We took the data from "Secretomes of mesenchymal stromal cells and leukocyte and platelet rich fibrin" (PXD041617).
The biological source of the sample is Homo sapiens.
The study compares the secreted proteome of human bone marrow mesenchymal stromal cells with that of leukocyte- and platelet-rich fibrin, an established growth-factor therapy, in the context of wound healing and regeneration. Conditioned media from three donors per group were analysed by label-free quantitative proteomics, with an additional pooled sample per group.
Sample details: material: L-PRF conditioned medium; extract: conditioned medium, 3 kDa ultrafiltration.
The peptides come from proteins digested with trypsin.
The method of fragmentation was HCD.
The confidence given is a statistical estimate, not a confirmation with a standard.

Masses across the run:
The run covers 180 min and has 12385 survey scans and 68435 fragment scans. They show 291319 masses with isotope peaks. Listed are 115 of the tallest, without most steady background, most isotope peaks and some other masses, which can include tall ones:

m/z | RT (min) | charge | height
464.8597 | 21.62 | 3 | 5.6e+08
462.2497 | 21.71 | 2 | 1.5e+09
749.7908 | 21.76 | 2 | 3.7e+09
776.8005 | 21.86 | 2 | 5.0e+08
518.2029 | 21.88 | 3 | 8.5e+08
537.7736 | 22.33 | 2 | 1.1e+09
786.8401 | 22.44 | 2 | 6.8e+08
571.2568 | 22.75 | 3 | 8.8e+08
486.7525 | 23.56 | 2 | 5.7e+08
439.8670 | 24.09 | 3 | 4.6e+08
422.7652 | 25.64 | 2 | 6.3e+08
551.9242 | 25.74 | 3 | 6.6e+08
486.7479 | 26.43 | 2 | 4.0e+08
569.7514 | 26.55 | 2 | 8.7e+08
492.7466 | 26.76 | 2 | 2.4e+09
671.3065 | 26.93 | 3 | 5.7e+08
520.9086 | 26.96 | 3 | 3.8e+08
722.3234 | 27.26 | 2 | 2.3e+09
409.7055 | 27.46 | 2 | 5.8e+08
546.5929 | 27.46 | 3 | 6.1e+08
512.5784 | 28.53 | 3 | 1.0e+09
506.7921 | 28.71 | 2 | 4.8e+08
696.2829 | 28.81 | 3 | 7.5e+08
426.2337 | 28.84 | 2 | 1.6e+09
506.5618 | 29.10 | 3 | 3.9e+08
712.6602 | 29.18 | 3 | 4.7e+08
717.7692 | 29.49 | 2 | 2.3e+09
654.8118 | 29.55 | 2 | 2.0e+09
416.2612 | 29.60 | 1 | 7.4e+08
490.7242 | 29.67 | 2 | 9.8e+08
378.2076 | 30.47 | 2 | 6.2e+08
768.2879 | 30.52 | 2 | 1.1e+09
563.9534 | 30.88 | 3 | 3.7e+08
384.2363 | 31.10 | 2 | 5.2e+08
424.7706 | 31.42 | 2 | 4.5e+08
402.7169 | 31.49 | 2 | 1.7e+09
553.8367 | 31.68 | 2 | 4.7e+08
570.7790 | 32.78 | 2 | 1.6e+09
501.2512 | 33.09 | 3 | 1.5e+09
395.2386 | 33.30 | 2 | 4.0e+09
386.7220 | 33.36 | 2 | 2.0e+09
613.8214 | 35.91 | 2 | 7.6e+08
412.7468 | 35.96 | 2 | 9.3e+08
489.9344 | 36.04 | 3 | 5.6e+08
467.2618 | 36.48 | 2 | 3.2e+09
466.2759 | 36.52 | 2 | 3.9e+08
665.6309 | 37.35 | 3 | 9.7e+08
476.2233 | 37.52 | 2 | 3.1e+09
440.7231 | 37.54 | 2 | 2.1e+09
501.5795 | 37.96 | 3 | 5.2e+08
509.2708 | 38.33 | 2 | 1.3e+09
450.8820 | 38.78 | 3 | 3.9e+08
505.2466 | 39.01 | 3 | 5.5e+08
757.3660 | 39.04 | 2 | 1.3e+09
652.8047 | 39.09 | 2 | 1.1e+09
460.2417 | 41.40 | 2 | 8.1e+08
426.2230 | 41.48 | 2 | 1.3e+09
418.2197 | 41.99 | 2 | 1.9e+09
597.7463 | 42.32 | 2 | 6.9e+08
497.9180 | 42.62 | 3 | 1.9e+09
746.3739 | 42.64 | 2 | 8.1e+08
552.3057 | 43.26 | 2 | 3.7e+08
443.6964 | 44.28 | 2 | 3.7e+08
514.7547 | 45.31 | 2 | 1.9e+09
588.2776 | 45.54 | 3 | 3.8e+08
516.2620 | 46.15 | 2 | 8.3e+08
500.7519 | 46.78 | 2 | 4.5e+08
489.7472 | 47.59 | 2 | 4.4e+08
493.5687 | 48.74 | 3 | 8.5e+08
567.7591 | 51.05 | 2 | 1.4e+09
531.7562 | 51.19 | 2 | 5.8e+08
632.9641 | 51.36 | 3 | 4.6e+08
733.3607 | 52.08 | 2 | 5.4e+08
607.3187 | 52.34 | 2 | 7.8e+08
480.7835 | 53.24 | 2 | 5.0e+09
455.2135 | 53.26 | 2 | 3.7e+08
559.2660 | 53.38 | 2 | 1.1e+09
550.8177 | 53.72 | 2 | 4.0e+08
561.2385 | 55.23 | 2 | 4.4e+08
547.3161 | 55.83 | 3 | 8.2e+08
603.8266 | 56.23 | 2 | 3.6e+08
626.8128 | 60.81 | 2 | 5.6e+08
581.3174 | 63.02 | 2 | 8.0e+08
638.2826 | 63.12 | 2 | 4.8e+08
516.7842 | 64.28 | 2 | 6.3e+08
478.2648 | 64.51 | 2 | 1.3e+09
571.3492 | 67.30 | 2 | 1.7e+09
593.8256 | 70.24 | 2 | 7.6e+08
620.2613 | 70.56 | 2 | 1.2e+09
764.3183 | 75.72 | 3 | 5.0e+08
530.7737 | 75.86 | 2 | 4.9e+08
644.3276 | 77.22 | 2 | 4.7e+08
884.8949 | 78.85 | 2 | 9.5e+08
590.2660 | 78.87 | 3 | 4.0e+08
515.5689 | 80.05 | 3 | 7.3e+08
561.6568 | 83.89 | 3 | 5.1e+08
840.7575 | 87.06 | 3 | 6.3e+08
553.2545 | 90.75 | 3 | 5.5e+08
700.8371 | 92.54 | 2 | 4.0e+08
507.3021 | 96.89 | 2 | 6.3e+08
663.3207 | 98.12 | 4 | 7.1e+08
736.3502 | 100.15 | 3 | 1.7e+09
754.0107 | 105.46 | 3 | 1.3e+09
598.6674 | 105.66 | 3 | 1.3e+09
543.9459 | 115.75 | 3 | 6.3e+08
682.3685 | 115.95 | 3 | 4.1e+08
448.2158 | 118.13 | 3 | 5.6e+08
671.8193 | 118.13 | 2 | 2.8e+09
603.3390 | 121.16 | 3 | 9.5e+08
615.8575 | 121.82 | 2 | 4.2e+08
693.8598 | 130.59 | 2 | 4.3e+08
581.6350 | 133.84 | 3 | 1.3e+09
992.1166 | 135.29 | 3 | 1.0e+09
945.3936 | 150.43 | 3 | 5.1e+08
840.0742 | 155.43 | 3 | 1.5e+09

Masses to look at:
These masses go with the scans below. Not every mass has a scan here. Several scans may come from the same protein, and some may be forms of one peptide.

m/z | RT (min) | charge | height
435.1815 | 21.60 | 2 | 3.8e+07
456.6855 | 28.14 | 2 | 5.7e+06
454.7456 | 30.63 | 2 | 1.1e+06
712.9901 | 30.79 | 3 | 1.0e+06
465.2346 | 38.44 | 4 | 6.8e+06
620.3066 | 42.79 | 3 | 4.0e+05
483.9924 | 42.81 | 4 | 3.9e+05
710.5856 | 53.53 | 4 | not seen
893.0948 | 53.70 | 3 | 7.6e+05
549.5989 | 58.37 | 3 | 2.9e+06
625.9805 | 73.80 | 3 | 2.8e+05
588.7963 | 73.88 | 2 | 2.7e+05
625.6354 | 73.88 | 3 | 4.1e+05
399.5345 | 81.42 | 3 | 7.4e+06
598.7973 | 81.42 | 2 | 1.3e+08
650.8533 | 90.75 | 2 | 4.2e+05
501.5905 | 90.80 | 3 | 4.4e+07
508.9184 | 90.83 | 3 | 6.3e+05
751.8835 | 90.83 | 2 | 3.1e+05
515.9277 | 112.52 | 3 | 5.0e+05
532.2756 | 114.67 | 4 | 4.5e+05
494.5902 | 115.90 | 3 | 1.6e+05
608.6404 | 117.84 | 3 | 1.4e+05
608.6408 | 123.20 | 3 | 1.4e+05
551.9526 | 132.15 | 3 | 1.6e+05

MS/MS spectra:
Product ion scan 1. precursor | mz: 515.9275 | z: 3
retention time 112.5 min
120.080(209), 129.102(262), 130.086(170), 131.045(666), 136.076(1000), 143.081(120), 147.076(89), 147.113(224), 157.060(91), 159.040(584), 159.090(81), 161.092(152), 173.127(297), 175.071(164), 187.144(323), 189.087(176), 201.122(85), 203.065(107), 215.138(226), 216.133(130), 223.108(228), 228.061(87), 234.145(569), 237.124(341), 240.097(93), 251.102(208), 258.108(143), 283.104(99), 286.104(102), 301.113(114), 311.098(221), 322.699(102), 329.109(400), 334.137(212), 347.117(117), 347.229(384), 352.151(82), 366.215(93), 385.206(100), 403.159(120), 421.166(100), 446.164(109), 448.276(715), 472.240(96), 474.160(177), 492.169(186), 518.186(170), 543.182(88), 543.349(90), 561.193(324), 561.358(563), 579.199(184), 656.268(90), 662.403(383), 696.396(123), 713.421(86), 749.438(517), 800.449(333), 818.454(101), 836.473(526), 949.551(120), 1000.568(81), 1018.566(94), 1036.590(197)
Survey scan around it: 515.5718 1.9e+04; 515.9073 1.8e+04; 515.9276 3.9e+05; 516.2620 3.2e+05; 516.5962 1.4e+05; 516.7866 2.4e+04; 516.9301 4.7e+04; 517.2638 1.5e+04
Peak annotations: y1 = 147.113; y2 = 234.145; y3 = 347.229; y4 = 448.276; y5 = 561.358; y6 = 662.403; y7 = 749.438; y8 = 836.473; y9 = 949.551; y10 = 1036.590; b1 = 159.040; b3 = 347.117; y1-H2O = 129.102; y1-NH3 = 130.086; y2-H2O = 216.133; y5-H2O = 543.349; y6-H2O 2+ = 322.699; y7-H2O 2+ = 366.215; y8-H2O = 818.454; y10-H2O = 1018.566; b2-H2O = 228.061; b3-H2O = 329.109; b4-H2O = 492.169; b5-H2O = 579.199; a1 = 131.045; internal SS-CO = 147.076; internal SS-H2O = 157.060; internal ST-CO = 161.092; internal SL-CO = 173.127; internal SS = 175.071; internal TL-CO = 187.144; internal ST = 189.087; internal SL = 201.122; internal TL = 215.138; internal YS-CO = 223.108; internal YS = 251.102; internal STY-H2O = 334.137; internal STY = 352.151; Imm-Y = 136.076
Proposed sequence: (+43.01)-DSTYSLSSTLTLSK
Estimated confidence: high

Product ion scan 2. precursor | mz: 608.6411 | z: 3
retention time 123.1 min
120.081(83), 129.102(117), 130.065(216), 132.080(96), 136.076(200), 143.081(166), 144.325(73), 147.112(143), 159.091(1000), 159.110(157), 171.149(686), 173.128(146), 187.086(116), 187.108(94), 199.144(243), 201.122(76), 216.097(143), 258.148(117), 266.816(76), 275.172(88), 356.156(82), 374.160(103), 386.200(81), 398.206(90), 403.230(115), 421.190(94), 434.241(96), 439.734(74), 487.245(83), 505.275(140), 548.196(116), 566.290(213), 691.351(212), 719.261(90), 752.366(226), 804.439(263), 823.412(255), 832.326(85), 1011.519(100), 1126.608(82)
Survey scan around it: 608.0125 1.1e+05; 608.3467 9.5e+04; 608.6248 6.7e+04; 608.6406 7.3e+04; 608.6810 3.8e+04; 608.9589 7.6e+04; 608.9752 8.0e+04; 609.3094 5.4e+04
Peak annotations: y1 = 147.112; y2 = 275.172; y3 = 403.230; y4 = 566.290; y5 = 752.366; y6 = 823.412; b4 = 374.160; b5 = 487.245; y1-H2O = 129.102; y2-NH3 = 258.148; y3-NH3 = 386.200; b4-H2O = 356.156; internal SI-CO = 173.128; internal SI = 201.122; internal SQ = 216.097; Imm-Y = 136.076; Imm-W = 159.091
Proposed sequence: ASQSINTWLAWYQQK
Estimated confidence: very high

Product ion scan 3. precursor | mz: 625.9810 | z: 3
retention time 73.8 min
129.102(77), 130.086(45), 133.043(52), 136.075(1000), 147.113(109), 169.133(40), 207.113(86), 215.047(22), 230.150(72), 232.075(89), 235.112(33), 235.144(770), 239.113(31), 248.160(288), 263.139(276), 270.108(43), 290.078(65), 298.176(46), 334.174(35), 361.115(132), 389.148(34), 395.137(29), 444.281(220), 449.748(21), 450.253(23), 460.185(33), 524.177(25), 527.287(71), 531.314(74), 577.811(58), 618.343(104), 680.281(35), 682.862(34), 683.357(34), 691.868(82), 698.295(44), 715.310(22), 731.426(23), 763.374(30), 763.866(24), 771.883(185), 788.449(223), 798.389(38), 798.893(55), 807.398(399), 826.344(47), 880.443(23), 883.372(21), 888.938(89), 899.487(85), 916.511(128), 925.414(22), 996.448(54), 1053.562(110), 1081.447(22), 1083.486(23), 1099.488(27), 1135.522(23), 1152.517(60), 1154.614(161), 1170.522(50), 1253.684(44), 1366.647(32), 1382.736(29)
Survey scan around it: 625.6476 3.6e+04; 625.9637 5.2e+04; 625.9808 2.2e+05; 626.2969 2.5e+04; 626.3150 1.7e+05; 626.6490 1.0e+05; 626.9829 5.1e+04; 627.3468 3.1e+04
Peak annotations: y1 = 147.113; y2 = 248.160; y4 = 444.281; y5 = 531.314; y6 = 618.343; y7 = 731.426; y8 = 788.449; y9 = 916.511; y10 = 1053.562; y10 2+ = 527.287; y11 = 1154.614; y11 2+ = 577.811; y12 = 1253.684; y13 = 1382.736; y13 2+ = 691.868; y14 2+ = 771.883; y15 2+ = 807.398; y16 2+ = 888.938; b2 = 263.139; b3 = 334.174; y1-H2O = 129.102; y1-NH3 = 130.086; y2-H2O = 230.150; y9-NH3 = 899.487; y9-H2O 2+ = 449.748; y13-H2O 2+ = 682.862; y13-NH3 2+ = 683.357; y14-NH3 2+ = 763.374; y15-H2O 2+ = 798.389; y15-NH3 2+ = 798.893; a2 = 235.144; internal AC(+57.02) = 232.075; internal TH = 239.113; internal C(+57.02)E = 290.078; internal PVT = 298.176; internal AC(+57.02)E = 361.115; internal C(+57.02)EV = 389.148; internal YAC(+57.02) = 395.137; internal AC(+57.02)EV = 460.185; internal YAC(+57.02)E = 524.177; Imm-C(cam) = 133.043; Imm-Y = 136.075; y9-H2O 2+ 13C = 450.253
Proposed sequence: VYAC(+57.02)EVTHQGLSSPVTK
Estimated confidence: very high

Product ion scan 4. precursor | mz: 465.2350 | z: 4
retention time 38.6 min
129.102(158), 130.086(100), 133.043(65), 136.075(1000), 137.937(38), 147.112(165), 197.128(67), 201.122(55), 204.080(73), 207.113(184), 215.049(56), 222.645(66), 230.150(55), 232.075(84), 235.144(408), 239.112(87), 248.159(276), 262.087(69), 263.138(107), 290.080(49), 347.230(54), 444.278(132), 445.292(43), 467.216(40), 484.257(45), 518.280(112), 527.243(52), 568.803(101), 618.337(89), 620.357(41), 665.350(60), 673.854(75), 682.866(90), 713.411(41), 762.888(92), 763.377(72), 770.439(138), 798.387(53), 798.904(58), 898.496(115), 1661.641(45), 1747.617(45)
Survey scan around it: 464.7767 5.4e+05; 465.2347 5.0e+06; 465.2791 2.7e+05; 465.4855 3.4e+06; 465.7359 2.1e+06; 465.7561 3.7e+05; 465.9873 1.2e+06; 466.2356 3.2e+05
Peak annotations: y1 = 147.112; y2 = 248.159; y3 = 347.230; y4 = 444.278; y4 2+ = 222.645; y7 = 713.411; y8 = 770.439; y9 = 898.496; y10 2+ = 518.280; y11 2+ = 568.803; y12 2+ = 618.337; y13 2+ = 682.866; y14 2+ = 762.888; y15 2+ = 798.387; b2 = 263.138; y1-H2O = 129.102; y1-NH3 = 130.086; y2-H2O = 230.150; y13-H2O 2+ = 673.854; a2 = 235.144; internal PV = 197.128; internal VT = 201.122; internal AC(+57.02)-CO = 204.080; internal AC(+57.02) = 232.075; internal TH = 239.112; internal C(+57.02)E-CO = 262.087; internal C(+57.02)E = 290.080; Imm-C(cam) = 133.043; Imm-Y = 136.075
Proposed sequence: VYAC(+57.02)EVTHQGLS(-18.01)SPVTK
Estimated confidence: low
Close rivals: VYAC(+57.02)EVTHQGLSS(-18.01)PVTK (low)

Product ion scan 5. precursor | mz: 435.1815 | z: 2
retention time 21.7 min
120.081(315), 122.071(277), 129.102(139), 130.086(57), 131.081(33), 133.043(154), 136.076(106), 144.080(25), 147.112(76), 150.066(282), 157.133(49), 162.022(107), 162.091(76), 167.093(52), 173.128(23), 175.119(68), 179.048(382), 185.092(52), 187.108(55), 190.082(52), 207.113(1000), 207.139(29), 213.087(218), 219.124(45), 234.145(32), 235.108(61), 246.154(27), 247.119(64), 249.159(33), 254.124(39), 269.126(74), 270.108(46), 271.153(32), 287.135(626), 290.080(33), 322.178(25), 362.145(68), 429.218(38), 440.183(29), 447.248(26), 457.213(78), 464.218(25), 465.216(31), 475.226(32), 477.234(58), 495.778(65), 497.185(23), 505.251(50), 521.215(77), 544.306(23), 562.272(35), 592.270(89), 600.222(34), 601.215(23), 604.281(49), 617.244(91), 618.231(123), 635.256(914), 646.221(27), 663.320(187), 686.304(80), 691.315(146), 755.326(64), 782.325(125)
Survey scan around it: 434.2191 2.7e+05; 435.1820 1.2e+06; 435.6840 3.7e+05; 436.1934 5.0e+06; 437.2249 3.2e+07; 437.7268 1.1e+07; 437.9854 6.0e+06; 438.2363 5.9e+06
Peak annotations: y1 = 179.048; y4 = 521.215; y5 = 635.256; y6 = 782.325; b2 = 235.108; b4 = 505.251; b5 = 562.272; b6 = 691.315; y2-H2O = 290.080; y5-H2O = 617.244; y5-NH3 = 618.231; a2 = 207.113; a6 = 663.320; internal NR = 271.153; internal NRGE = 457.213; Imm-F = 120.081; Imm-C(cam) = 133.043
Proposed sequence: SFNRGEC(+57.02)
Estimated confidence: very high

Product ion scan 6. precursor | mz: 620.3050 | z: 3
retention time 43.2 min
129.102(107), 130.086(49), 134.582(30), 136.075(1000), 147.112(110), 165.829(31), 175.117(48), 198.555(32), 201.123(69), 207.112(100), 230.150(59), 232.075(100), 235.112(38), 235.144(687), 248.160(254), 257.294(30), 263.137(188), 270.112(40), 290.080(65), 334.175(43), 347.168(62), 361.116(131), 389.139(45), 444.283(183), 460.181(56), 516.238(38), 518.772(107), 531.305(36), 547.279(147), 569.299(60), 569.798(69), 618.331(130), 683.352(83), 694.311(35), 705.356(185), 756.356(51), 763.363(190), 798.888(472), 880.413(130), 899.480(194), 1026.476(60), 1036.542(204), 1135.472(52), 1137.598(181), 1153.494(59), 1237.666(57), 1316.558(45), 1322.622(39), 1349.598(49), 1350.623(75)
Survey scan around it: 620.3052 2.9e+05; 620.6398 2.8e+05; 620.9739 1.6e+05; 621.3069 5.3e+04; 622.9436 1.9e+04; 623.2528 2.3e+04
Compared with scan 3, this peptide measures about 17.03 Da lighter. The peaks in common include scan 3's b2, b3, y1, y2, y4 and y5. Shifted by that mass, divided by the ion's charge: scan 3's y9 to 899.480, y10 to 1036.542, y10 2+ to 518.772, y11 to 1137.598, y11 2+ to 569.299.
Peak annotations: y1 = 147.112; y2 = 248.160; y4 = 444.283; y5 = 531.305; y9 = 899.480; y10 = 1036.542; y10 2+ = 518.772; y11 = 1137.598; y11 2+ = 569.299; y13 2+ = 683.352; y14 2+ = 763.363; y15 2+ = 798.888; y16 2+ = 880.413; b2 = 263.137; b3 = 334.175; y1-H2O = 129.102; y1-NH3 = 130.086; y2-H2O = 230.150; a2 = 235.144; internal VT = 201.123; internal AC(+57.02) = 232.075; internal C(+57.02)E = 290.080; internal AC(+57.02)E = 361.116; internal AC(+57.02)EV = 460.181; Imm-Y = 136.075; y11 2+ 13C = 569.798
Proposed sequence: VYAC(+57.02)EVTHQ(-17.03)GLSSPVTK
Estimated confidence: moderate

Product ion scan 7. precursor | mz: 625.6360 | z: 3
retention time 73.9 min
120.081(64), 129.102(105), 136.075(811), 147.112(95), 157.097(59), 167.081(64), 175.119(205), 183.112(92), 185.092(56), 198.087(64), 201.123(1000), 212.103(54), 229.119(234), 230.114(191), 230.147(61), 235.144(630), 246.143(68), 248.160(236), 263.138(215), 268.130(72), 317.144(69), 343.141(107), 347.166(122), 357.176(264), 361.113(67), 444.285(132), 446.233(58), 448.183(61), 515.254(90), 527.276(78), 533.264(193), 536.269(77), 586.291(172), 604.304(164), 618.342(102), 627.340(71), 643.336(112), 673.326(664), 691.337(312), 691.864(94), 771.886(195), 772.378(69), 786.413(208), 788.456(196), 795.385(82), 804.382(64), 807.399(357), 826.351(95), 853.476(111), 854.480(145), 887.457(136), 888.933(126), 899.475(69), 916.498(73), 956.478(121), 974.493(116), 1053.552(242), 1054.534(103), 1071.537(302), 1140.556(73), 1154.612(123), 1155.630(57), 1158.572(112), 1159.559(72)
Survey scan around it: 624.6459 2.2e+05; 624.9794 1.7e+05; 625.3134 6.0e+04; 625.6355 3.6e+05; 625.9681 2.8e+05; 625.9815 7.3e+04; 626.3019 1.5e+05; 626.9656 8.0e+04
Peak annotations: y1 = 175.119; y3 = 347.166; y4 = 446.233; y5 = 533.264; y6 = 604.304; y7 = 673.326; y8 = 786.413; y9 = 887.457; y10 = 974.493; y11 = 1071.537; y11 2+ = 536.269; y12 = 1158.572; b2 = 229.119; b3 = 357.176; y5-H2O = 515.254; y6-H2O = 586.291; y10-H2O = 956.478; y11-H2O 2+ = 527.276; y12-H2O = 1140.556; a2 = 201.123; internal VG-CO = 129.102; internal VG = 157.097; internal SP-H2O = 167.081; internal LS(-18.01) = 183.112; internal SP = 185.092; internal TQ-H2O = 212.103; internal TQ = 230.114; internal TQS = 317.144; internal MTQS = 448.183
Proposed sequence: DIQMTQSPSTLS(-18.01)ASVGDR
Estimated confidence: moderate
Close rivals: DIQMTQSPSTLSAS(-18.01)VGDR (very low)

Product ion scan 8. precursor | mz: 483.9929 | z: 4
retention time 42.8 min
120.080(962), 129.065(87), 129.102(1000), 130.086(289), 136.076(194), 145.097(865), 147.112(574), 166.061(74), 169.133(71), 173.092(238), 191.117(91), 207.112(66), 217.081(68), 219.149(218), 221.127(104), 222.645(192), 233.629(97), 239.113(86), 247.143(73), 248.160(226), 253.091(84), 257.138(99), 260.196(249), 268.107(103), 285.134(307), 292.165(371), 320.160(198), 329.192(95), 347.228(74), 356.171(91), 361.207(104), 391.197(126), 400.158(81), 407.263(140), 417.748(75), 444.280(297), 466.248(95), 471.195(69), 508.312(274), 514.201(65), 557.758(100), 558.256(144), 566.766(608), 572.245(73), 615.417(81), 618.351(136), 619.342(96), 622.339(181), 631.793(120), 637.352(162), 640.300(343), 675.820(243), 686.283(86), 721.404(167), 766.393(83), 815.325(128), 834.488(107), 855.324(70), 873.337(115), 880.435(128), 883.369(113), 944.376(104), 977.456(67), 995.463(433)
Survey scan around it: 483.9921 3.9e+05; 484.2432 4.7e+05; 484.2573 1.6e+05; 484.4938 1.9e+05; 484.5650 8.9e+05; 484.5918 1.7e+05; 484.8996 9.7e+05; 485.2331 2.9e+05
Peak annotations: y1 = 147.112; y2 = 248.160; y3 = 347.228; y4 = 444.280; y4 2+ = 222.645; y6 = 618.351; b2 = 320.160; b3 = 391.197; y1-NH3 = 130.086; a1 = 129.102; a2 = 292.165; Imm-Y = 136.076
Proposed sequence: (+57.02)-VYAC(+57.02)EVTHQGLSSPVTK
Estimated confidence: low

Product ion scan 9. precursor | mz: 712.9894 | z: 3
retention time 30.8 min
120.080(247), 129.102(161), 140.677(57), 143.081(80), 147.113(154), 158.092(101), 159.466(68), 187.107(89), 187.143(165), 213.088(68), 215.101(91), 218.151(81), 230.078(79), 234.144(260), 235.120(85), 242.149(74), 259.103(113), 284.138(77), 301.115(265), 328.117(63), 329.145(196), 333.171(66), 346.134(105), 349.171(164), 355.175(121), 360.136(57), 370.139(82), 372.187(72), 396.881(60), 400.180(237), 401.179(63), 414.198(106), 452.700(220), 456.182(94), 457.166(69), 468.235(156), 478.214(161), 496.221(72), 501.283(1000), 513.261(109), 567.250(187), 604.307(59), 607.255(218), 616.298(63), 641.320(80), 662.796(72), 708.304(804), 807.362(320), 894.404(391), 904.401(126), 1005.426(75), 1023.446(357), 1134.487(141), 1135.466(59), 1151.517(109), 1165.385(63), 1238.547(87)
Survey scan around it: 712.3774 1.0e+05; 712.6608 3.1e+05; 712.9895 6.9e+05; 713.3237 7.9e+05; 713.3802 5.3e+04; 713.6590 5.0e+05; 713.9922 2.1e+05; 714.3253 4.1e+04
Peak annotations: y1 = 147.113; y2 = 234.144; y3 = 349.171; y4 = 478.214; y5 = 607.255; y6 = 708.304; y7 = 807.362; y8 = 894.404; y9 = 1023.446; y10 = 1151.517; y11 = 1238.547; b2 = 215.101; b3 = 329.145; b4 = 400.180; b5 = 513.261; b6 = 641.320; y1-H2O = 129.102; y9-H2O = 1005.426; y10-NH3 = 1134.487; y10-H2O 2+ = 567.250; a2 = 187.107; a4 = 372.187; internal DN = 230.078; internal LQ = 242.149; internal SGN = 259.103; internal DNA = 301.115; internal SGNS = 346.134; internal DNAL = 414.198
Proposed sequence: VDNALQSGNSQESVTEQ(+0.98)DSK
Estimated confidence: very high

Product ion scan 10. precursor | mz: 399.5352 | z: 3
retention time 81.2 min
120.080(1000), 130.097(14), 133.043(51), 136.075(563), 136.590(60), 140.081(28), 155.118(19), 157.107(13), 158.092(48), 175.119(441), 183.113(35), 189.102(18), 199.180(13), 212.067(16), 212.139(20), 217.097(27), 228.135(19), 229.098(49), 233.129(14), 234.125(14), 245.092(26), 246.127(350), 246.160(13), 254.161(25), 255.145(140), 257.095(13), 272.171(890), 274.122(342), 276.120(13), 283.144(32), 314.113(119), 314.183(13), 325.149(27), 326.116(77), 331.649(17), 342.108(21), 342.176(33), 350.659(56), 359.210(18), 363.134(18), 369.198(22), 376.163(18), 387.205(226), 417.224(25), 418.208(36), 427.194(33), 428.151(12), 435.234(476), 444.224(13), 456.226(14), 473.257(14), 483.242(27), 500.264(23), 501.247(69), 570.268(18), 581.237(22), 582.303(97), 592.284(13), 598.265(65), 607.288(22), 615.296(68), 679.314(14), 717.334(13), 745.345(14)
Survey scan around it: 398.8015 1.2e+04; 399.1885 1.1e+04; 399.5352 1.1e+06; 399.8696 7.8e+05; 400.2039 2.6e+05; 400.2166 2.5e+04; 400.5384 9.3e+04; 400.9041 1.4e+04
Peak annotations: y1 = 175.119; y2 = 272.171; y2 2+ = 136.590; y3 = 435.234; y4 = 582.303; b2 = 274.122; b3 = 387.205; b4 = 501.247; b5 = 615.296; y1-H2O = 157.107; y1-NH3 = 158.092; y2-H2O = 254.161; y2-NH3 = 255.145; y3-H2O = 417.224; y3-NH3 = 418.208; y4-NH3 2+ = 283.144; y5-NH3 = 679.314; b3-H2O = 369.198; b4-H2O = 483.242; b5-NH3 = 598.265; a1 = 133.043; a2 = 246.127; a3 = 359.210; internal LN = 228.135; internal LNN = 342.176; internal NNF = 376.163; Imm-F = 120.080; Imm-Y = 136.075
Proposed sequence: C(+57.02)LLNNFYPR
Estimated confidence: very high

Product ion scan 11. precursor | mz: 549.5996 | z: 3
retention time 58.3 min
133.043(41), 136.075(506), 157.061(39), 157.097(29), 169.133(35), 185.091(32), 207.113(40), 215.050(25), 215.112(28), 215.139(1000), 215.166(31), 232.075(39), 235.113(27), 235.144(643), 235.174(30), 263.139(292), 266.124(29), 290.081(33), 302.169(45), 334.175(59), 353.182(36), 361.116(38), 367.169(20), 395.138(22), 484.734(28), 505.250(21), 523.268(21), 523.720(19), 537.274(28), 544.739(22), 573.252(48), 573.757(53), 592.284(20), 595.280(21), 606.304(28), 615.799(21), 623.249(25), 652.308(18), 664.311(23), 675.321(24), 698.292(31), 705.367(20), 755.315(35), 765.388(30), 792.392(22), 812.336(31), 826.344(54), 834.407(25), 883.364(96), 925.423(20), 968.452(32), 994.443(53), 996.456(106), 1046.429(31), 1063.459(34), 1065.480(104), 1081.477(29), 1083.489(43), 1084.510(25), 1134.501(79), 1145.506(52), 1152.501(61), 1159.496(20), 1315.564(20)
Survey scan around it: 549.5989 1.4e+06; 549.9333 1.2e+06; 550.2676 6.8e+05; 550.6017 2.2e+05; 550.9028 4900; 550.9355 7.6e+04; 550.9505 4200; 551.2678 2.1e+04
Against scan 3, this peptide measures about 229.14 Da lighter. Shared peaks include scan 3's b2 and b3. Shifted by that mass: scan 3's y4 to 215.139 (y2 here), y5 to 302.169 (y3 here).
Peak annotations: y2 = 215.139; y3 = 302.169; b2 = 263.139; b3 = 334.175; b5 = 623.249; b9 2+ = 544.739; b10 = 1145.506; b10 2+ = 573.252; b12-H2O 2+ = 664.311; a2 = 235.144; internal SP-CO = 157.097; internal SP = 185.091; internal AC(+57.02) = 232.075; internal HQ = 266.124; internal C(+57.02)E = 290.081; internal AC(+57.02)E = 361.116; internal THQ = 367.169; internal YAC(+57.02) = 395.138; Imm-C(cam) = 133.043; Imm-Y = 136.075; b10 2+ 13C = 573.757
Proposed sequence: VYAC(+57.02)EVTHQGLSSPV
Estimated confidence: very high

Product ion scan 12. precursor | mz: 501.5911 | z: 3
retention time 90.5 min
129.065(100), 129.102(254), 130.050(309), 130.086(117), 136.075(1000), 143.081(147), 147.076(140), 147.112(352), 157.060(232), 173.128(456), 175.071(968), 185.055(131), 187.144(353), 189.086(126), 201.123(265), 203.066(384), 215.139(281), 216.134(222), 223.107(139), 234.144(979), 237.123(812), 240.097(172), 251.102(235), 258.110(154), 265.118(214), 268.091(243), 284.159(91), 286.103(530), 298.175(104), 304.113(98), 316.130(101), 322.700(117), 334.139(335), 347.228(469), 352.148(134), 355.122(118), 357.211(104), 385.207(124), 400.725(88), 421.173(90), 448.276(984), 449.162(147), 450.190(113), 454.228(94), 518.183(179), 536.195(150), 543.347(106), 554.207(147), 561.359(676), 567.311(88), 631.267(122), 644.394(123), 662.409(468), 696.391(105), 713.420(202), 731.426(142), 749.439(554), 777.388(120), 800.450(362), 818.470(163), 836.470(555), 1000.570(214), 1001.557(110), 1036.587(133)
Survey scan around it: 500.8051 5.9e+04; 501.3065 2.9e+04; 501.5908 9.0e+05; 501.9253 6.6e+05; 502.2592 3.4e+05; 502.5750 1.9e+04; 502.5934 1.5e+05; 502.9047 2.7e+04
Against scan 1, this peptide measures about 43.01 Da lighter. The peaks in common include scan 1's y2, y3, y4, y5, y6, y7, y8 and y10. Shifted by that mass: that scan's b3 to 304.113.
Peak annotations: y1 = 147.112; y2 = 234.144; y3 = 347.228; y4 = 448.276; y5 = 561.359; y6 = 662.409; y7 = 749.439; y8 = 836.470; y10 = 1036.587; b2 = 203.066; b3 = 304.113; b5 = 554.207; y1-H2O = 129.102; y1-NH3 = 130.086; y2-H2O = 216.134; y5-H2O = 543.347; y6-H2O = 644.394; y6-H2O 2+ = 322.700; y7-H2O = 731.426; b2-H2O = 185.055; b3-H2O = 286.103; b4-H2O = 449.162; b5-H2O = 536.195; a2 = 175.071; internal SL-CO = 173.128; internal TL-CO = 187.144; internal ST = 189.086; internal SL = 201.123; internal TL = 215.139; internal YS-CO = 223.107; internal TY-CO = 237.123; internal YS = 251.102; internal TY = 265.118; internal STY-H2O = 334.139; internal STY = 352.148; Imm-Y = 136.075
Proposed sequence: DSTYSLSSTLTLSK
Estimated confidence: very high

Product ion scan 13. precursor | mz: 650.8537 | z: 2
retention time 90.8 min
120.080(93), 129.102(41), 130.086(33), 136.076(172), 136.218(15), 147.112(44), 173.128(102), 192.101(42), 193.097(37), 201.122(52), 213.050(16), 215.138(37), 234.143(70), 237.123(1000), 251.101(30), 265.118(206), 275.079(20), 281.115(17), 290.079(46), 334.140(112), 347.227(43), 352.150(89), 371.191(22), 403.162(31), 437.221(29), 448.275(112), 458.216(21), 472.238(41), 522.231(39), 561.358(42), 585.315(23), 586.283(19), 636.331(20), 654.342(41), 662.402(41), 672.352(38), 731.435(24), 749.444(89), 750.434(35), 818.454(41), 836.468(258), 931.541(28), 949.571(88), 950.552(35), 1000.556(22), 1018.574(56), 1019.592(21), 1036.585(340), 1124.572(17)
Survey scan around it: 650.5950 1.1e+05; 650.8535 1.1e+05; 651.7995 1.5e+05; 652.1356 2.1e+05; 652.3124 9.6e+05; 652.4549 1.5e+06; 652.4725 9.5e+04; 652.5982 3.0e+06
Compared with scan 12, this peptide measures about 202.06 Da lighter. The peaks in common include that scan's y2, y3, y4, y5, y6, y7, y8 and y10. Shifted by that mass: that scan's b5 to 352.150 (b3 here).
Peak annotations: y1 = 147.112; y2 = 234.143; y3 = 347.227; y4 = 448.275; y5 = 561.358; y6 = 662.402; y7 = 749.444; y8 = 836.468; y10 = 1036.585; b2 = 265.118; b3 = 352.150; y1-H2O = 129.102; y1-NH3 = 130.086; y7-H2O = 731.435; y8-H2O = 818.454; y9-H2O = 931.541; y10-H2O = 1018.574; b3-H2O = 334.140; a2 = 237.123; internal SL-CO = 173.128; internal SL = 201.122; internal TL = 215.138; internal YS = 251.101; Imm-Y = 136.076
Proposed sequence: TYSLSSTLTLSK
Estimated confidence: very high

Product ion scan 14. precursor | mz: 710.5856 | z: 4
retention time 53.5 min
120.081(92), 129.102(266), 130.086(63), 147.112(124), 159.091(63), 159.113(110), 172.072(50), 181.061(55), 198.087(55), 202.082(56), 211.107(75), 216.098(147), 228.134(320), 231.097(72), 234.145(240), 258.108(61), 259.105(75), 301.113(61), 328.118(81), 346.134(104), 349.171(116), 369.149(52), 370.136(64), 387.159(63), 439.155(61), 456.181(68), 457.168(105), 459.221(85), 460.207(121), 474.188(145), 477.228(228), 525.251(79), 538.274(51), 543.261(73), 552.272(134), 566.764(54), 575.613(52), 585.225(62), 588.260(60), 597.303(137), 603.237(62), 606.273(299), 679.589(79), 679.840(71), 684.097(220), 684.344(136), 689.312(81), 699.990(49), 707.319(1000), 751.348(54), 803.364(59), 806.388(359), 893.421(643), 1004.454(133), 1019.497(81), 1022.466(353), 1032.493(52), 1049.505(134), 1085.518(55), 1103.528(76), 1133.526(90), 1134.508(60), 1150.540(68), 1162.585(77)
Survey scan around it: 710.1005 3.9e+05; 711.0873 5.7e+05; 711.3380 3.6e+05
Compared with scan 9, the neutral mass is about 702.37 Da heavier. The peaks in common include scan 9's y1, y2 and y3.
Peak annotations: y1 = 147.112; y2 = 234.145; y3 = 349.171; y4 = 477.228; y5 = 606.273; y6 = 707.319; y7 = 806.388; y8 = 893.421; y9 = 1022.466; b2 = 228.134; b7 = 1032.493; b8 = 1103.528; b8 2+ = 552.272; y1-H2O = 129.102; y1-NH3 = 130.086; y4-H2O = 459.221; y4-NH3 = 460.207; y5-H2O = 588.260; y6-H2O = 689.312; y9-H2O = 1004.454; y10-H2O 2+ = 566.764; b2-NH3 = 211.107; b8-H2O = 1085.518; b8-H2O 2+ = 543.261; internal GN = 172.072; internal QS-H2O = 198.087; internal NS = 202.082; internal QS = 216.098; internal TE = 231.097; internal QE = 258.108; internal SGN = 259.105; internal DNA = 301.113; internal SGNS = 346.134; internal QSGN = 387.159; Imm-W = 159.091
Proposed sequence: VQWK(+162.05)VDNALQSGNSQESVTEQDSK
Estimated confidence: high

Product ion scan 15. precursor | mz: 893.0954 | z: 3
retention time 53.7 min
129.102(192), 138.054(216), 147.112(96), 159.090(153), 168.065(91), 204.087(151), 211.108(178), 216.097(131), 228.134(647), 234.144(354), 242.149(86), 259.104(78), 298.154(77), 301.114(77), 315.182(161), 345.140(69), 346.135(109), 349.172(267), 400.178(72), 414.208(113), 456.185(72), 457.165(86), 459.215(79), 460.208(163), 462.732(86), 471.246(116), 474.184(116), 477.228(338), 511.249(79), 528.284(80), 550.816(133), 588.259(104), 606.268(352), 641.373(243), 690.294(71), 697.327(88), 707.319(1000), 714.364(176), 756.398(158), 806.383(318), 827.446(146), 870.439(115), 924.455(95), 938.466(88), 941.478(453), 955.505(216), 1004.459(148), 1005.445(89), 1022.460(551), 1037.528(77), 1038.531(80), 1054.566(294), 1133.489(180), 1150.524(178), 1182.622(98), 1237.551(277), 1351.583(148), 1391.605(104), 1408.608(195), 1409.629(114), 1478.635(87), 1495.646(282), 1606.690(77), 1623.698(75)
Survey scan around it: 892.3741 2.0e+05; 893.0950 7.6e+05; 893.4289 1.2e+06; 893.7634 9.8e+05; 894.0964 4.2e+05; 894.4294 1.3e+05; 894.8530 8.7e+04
Against scan 14, this peptide measures about 162.05 Da lighter. Recurring here: that scan's y1, y2, y3, y4, y5, y6, y7 and y9. Shifted by that mass, divided by the ion's charge: scan 14's b7 to 870.439, b8 to 941.478, b8 2+ to 471.246.
Peak annotations: y1 = 147.112; y2 = 234.144; y3 = 349.172; y4 = 477.228; y5 = 606.268; y6 = 707.319; y7 = 806.383; y9 = 1022.460; y10 = 1150.524; y11 = 1237.551; y12 = 1351.583; y13 = 1408.608; y14 = 1495.646; y15 = 1623.698; b2 = 228.134; b3 = 414.208; b5 = 641.373; b6 = 756.398; b7 = 870.439; b8 = 941.478; b8 2+ = 471.246; b9 = 1054.566; b10 = 1182.622; y1-H2O = 129.102; y4-H2O = 459.215; y4-NH3 = 460.208; y5-H2O = 588.259; y6-NH3 = 690.294; y9-H2O = 1004.459; y9-NH3 = 1005.445; y10-NH3 = 1133.489; y13-NH3 = 1391.605; y14-NH3 = 1478.635; y15-NH3 = 1606.690; b2-NH3 = 211.108; b8-NH3 = 924.455; b8-NH3 2+ = 462.732; b9-NH3 = 1037.528; internal QS = 216.097; internal LQ = 242.149; internal SGN = 259.104; internal DNA = 301.114; internal WK = 315.182; internal SQE = 345.140; internal SGNS = 346.135; internal VDNA = 400.178; internal TEQD = 474.184; Imm-W = 159.090; b9-NH3 13C = 1038.531
Proposed sequence: VQWKVDNALQSGNSQESVTEQDSK
Estimated confidence: very high

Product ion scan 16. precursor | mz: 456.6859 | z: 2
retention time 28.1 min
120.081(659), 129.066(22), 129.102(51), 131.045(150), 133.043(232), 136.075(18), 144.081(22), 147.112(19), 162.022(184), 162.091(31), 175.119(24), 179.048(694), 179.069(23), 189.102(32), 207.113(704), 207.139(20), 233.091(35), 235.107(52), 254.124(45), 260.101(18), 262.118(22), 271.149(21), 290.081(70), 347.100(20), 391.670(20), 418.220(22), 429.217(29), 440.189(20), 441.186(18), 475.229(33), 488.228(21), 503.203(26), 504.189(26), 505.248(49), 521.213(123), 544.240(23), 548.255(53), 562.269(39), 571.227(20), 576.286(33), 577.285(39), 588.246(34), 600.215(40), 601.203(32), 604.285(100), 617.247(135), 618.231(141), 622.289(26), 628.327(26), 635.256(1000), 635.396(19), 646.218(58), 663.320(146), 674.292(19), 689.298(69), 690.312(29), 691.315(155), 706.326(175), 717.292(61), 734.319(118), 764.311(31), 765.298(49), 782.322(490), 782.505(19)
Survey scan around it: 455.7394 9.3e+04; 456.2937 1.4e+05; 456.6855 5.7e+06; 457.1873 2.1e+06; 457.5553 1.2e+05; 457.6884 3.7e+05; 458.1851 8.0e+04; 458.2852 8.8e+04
Compared with scan 5, the neutral mass is about 43.01 Da heavier. Shared peaks include that scan's y1, y4, y5 and y6. Moved by the same mass: scan 5's b4 to 548.255, b6 to 734.319.
Peak annotations: y1 = 179.048; y4 = 521.213; y5 = 635.256; y6 = 782.322; y6 2+ = 391.670; b1 = 131.045; b4 = 548.255; b6 = 734.319; y2-H2O = 290.081; y3-H2O = 347.100; y4-H2O = 503.203; y4-NH3 = 504.189; y5-H2O = 617.247; y5-NH3 = 618.231; y6-H2O = 764.311; y6-NH3 = 765.298; b2-H2O = 260.101; b5-NH3 = 588.246; b6-NH3 = 717.292; a6 = 706.326; internal FN = 262.118; internal NR = 271.149; internal FNR = 418.220; Imm-F = 120.081; Imm-C(cam) = 133.043
Proposed sequence: (+43.01)-SFNRGEC(+57.02)
Estimated confidence: high

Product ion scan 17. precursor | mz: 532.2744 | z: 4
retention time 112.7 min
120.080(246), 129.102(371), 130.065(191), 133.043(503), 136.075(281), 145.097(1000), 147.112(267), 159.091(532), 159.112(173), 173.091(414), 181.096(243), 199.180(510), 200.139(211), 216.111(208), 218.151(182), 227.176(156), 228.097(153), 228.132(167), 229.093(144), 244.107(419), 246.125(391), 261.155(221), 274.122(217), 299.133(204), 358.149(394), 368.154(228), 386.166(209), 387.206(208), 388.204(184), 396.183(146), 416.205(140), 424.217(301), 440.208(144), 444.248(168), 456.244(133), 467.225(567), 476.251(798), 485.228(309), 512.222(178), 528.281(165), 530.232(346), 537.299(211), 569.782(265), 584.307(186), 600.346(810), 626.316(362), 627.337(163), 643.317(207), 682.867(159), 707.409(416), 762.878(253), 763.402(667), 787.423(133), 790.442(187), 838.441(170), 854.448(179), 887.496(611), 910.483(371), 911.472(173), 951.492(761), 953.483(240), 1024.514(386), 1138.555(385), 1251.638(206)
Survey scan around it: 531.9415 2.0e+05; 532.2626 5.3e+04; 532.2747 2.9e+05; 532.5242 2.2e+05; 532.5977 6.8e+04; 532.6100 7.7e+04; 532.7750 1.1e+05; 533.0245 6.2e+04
Peak annotations: y1 = 147.112; y2 = 218.151; y5 = 600.346; y6 = 763.402; y7 = 910.483; y8 = 1024.514; y9 = 1138.555; y9 2+ = 569.782; y10 = 1251.638; y10 2+ = 626.316; y11 2+ = 682.867; y12 2+ = 762.878; y1-H2O = 129.102; y2-H2O = 200.139; b3-H2O = 228.097; b4-H2O = 299.133; b5-H2O = 386.166; b6-H2O = 485.228; b7-H2O = 584.307; internal C(+57.02)LL = 387.206; Imm-F = 120.080; Imm-C(cam) = 133.043; Imm-Y = 136.075
Proposed sequence: SGTASVVC(+57.02)LLNNFYPREAK
Estimated confidence: very high

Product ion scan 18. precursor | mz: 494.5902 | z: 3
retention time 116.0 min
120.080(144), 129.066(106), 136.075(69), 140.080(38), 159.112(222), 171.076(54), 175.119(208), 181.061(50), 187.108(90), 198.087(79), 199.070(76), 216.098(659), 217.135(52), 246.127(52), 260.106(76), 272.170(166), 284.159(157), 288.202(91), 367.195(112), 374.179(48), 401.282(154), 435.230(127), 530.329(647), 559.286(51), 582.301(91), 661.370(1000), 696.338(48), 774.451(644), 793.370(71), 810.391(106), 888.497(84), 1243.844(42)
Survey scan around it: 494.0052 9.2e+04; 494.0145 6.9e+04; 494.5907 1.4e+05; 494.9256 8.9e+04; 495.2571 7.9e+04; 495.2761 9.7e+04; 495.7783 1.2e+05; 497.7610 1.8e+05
Against scan 10, the neutral mass is about 285.16 Da heavier. Shared peaks include scan 10's y1, y2, y3 and y4. Moved by the same mass: scan 10's b2 to 559.286 (b5 here).
Peak annotations: y1 = 175.119; y2 = 272.170; y3 = 435.230; y4 = 582.301; y5 = 696.338; y6 = 810.391; b2 = 187.108; b5 = 559.286; y6-NH3 = 793.370; a2 = 159.112; Imm-F = 120.080; Imm-Y = 136.075
Proposed sequence: SVVC(+57.02)LLNNFYPR
Estimated confidence: very high

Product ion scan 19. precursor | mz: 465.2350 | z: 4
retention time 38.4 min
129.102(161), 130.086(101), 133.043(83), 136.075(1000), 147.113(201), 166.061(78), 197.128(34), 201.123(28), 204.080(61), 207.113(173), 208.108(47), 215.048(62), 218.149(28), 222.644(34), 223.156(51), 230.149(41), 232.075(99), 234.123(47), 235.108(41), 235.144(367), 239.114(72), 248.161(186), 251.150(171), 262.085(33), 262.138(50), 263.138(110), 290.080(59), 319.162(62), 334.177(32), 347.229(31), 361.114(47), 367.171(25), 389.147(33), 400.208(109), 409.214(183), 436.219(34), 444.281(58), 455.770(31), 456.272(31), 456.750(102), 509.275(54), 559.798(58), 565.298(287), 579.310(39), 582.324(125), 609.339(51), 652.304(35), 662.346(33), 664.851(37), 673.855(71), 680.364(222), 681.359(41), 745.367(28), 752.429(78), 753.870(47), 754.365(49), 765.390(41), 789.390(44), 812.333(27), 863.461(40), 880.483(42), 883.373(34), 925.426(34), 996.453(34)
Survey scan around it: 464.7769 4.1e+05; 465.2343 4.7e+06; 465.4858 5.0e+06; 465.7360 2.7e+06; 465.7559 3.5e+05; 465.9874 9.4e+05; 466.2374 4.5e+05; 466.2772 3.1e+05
Peak annotations: y1 = 147.113; y2 = 248.161; y3 = 347.229; y4 = 444.281; y4 2+ = 222.644; b2 = 263.138; b3 = 334.177; y1-H2O = 129.102; y1-NH3 = 130.086; y2-H2O = 230.149; y6-H2O = 582.324; y8-H2O = 752.429; y9-H2O = 880.483; y10-H2O 2+ = 509.275; y11-H2O 2+ = 559.798; y12-H2O 2+ = 609.339; y13-H2O 2+ = 673.855; y14-H2O 2+ = 753.870; y14-NH3 2+ = 754.365; y15-H2O 2+ = 789.390; a2 = 235.144; internal PV = 197.128; internal VT = 201.123; internal AC(+57.02)-CO = 204.080; internal YA-CO = 207.113; internal AC(+57.02) = 232.075; internal YA = 235.108; internal TH = 239.114; internal C(+57.02)E-CO = 262.085; internal C(+57.02)E = 290.080; internal AC(+57.02)E = 361.114; internal THQ = 367.171; internal C(+57.02)EV = 389.147; Imm-C(cam) = 133.043; Imm-Y = 136.075
Proposed sequence: VYAC(+57.02)EVTHQGLS(-18.01)SPVTK
Estimated confidence: very low
Close rivals: VYAC(+57.02)EVTHQGLSS(-18.01)PVTK (very low)

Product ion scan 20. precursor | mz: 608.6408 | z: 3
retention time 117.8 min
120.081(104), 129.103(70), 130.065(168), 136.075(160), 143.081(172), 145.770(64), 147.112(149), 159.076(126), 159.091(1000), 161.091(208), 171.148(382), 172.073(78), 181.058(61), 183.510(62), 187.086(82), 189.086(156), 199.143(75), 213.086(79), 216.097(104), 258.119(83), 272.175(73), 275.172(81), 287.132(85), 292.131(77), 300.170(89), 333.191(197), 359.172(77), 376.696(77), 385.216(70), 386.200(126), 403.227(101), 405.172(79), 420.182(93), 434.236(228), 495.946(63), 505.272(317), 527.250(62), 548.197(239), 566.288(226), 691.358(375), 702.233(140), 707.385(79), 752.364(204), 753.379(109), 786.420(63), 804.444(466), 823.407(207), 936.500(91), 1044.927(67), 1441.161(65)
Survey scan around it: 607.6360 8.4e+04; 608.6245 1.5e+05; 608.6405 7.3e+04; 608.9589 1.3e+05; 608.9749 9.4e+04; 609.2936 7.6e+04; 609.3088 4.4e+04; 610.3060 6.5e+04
The same precursor as scan 2, but 5 min earlier. The peaks in common include scan 2's y1, y2, y3, y4, y5 and y6.
Peak annotations: y1 = 147.112; y2 = 275.172; y3 = 403.227; y4 = 566.288; y5 = 752.364; y5 2+ = 376.696; y6 = 823.407; y7 = 936.500; b2 = 159.076; b3 = 287.132; y1-H2O = 129.103; y3-H2O = 385.216; y3-NH3 = 386.200; Imm-Y = 136.075; Imm-W = 159.091
Proposed sequence: ASQSINTWLAWYQQK
Estimated confidence: very high

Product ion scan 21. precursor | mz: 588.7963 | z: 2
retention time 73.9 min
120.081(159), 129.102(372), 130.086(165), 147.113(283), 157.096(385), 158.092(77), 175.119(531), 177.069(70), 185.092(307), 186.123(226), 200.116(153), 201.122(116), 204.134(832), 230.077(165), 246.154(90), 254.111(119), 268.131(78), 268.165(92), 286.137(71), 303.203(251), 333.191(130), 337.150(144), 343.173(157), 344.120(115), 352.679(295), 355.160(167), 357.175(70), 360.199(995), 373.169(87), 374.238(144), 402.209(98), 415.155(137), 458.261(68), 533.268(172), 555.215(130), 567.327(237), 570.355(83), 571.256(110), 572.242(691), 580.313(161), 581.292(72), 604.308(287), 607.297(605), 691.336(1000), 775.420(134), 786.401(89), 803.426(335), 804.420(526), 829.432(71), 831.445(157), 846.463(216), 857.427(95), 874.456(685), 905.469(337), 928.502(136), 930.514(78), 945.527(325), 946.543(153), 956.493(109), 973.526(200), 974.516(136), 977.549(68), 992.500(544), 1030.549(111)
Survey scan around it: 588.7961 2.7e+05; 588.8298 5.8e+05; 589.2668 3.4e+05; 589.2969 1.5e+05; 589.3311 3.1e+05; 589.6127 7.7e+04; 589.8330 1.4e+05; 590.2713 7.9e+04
Peak annotations: y1 = 175.119; y5 = 533.268; y6 = 604.308; y7 = 691.336; y8 = 804.420; y9 = 905.469; y10 = 992.500; b2 = 185.092; b4 = 373.169; y1-NH3 = 158.092; b3-H2O = 254.111; b4-H2O = 355.160; a2 = 157.096; internal PST-H2O = 268.131; internal PST = 286.137
Proposed sequence: SPSTLSASVGDR
Estimated confidence: very high

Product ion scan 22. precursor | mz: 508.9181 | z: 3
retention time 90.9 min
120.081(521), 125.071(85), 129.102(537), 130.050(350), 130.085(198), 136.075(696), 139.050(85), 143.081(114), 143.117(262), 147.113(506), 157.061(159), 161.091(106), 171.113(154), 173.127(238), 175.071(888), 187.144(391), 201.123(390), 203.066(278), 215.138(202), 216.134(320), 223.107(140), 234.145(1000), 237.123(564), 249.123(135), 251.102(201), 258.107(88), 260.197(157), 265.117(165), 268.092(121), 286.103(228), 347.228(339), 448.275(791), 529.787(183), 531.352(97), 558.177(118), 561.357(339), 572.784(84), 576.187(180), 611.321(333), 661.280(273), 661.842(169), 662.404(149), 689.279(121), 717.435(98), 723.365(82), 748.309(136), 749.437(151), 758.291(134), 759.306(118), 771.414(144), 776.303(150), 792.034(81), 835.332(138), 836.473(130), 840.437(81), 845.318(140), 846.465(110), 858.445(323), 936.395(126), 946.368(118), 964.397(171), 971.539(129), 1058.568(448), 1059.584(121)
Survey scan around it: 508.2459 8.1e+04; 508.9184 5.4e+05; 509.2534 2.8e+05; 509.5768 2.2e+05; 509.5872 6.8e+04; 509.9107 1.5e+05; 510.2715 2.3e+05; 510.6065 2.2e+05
Peak annotations: none
Proposed sequence: unknown

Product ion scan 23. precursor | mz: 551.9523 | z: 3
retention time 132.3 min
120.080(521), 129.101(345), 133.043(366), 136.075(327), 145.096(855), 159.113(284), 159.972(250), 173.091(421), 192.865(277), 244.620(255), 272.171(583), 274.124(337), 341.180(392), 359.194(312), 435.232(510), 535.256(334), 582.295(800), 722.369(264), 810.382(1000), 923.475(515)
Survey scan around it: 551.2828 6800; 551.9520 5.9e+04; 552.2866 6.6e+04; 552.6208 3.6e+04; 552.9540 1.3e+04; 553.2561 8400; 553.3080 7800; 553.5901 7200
Relative to scan 18, the neutral mass is about 172.09 Da heavier. Recurring here: that scan's y2, y3, y4 and y6. Moved by the same mass: scan 18's b2 to 359.194 (b4 here).
Peak annotations: y2 = 272.171; y3 = 435.232; y4 = 582.295; y6 = 810.382; y7 = 923.475; b2 = 173.091; b4 = 359.194; b4-H2O = 341.180; a2 = 145.096; Imm-F = 120.080; Imm-C(cam) = 133.043; Imm-Y = 136.075
Proposed sequence: TASVVC(+57.02)LLNNFYPR
Estimated confidence: very high

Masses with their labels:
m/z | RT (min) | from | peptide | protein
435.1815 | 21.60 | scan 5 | SFNRGEC(+57.02) | Immunoglobulin kappa light chain (P0DOX7) (or a close relative)
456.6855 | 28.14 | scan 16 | (+43.01)-SFNRGEC(+57.02) | Immunoglobulin kappa light chain (P0DOX7) (or a close relative)
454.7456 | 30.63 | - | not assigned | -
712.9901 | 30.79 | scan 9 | VDNALQSGNSQESVTEQ(+0.98)DSK | Immunoglobulin kappa light chain (P0DOX7) (or a close relative)
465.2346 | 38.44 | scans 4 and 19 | VYAC(+57.02)EVTHQGLS(-18.01)SPVTK (site uncertain) | Immunoglobulin kappa light chain (P0DOX7) (or a close relative)
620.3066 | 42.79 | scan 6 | VYAC(+57.02)EVTHQ(-17.03)GLSSPVTK (uncertain) | Immunoglobulin kappa light chain (P0DOX7) (or a close relative), if the peptide is right
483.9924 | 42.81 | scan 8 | (+57.02)-VYAC(+57.02)EVTHQGLSSPVTK (only a guess) | Immunoglobulin kappa light chain (P0DOX7) (or a close relative), if the peptide is right
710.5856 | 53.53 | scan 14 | VQWK(+162.05)VDNALQSGNSQESVTEQDSK | Immunoglobulin kappa light chain (P0DOX7) (or a close relative)
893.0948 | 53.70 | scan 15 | VQWKVDNALQSGNSQESVTEQDSK | Immunoglobulin kappa light chain (P0DOX7) (or a close relative)
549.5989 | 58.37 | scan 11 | VYAC(+57.02)EVTHQGLSSPV | Immunoglobulin kappa light chain (P0DOX7) (or a close relative)
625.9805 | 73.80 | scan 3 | VYAC(+57.02)EVTHQGLSSPVTK | Immunoglobulin kappa light chain (P0DOX7) (or a close relative)
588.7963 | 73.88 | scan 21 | SPSTLSASVGDR | Immunoglobulin kappa light chain (P0DOX7) (or a close relative)
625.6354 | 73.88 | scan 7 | DIQMTQSPSTLS(-18.01)ASVGDR (site uncertain) | Immunoglobulin kappa light chain (P0DOX7) (or a close relative)
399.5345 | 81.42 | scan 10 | C(+57.02)LLNNFYPR | Immunoglobulin kappa light chain (P0DOX7) (or a close relative)
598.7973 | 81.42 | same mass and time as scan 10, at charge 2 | C(+57.02)LLNNFYPR | Immunoglobulin kappa light chain (P0DOX7) (or a close relative)
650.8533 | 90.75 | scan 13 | TYSLSSTLTLSK | Immunoglobulin kappa light chain (P0DOX7) (or a close relative)
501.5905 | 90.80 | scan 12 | DSTYSLSSTLTLSK | Immunoglobulin kappa light chain (P0DOX7) (or a close relative)
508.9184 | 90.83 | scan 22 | not assigned | -
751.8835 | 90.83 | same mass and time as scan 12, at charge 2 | DSTYSLSSTLTLSK | Immunoglobulin kappa light chain (P0DOX7) (or a close relative)
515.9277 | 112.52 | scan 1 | (+43.01)-DSTYSLSSTLTLSK | Immunoglobulin kappa light chain (P0DOX7) (or a close relative)
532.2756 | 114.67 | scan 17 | SGTASVVC(+57.02)LLNNFYPREAK | Immunoglobulin kappa light chain (P0DOX7) (or a close relative)
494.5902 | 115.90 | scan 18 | SVVC(+57.02)LLNNFYPR | Immunoglobulin kappa light chain (P0DOX7) (or a close relative)
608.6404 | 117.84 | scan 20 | ASQSINTWLAWYQQK | Immunoglobulin kappa light chain (P0DOX7)
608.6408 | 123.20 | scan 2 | ASQSINTWLAWYQQK | Immunoglobulin kappa light chain (P0DOX7)
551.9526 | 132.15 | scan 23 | TASVVC(+57.02)LLNNFYPR | Immunoglobulin kappa light chain (P0DOX7) (or a close relative)

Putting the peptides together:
- Scans 1, 2, 3, 4, 5, 7, 9, 10, 11, 12, 13, 14, 15, 16, 17, 18, 20, 21 and 23: 14 peptides of Immunoglobulin kappa light chain (P0DOX7). These scans cover residues 1-18, 25-39, 127-183 and 191-214 of its 214 residues. 13 of the peptides could also come from a close relative. Scans 6, 8 and 19 may belong here too.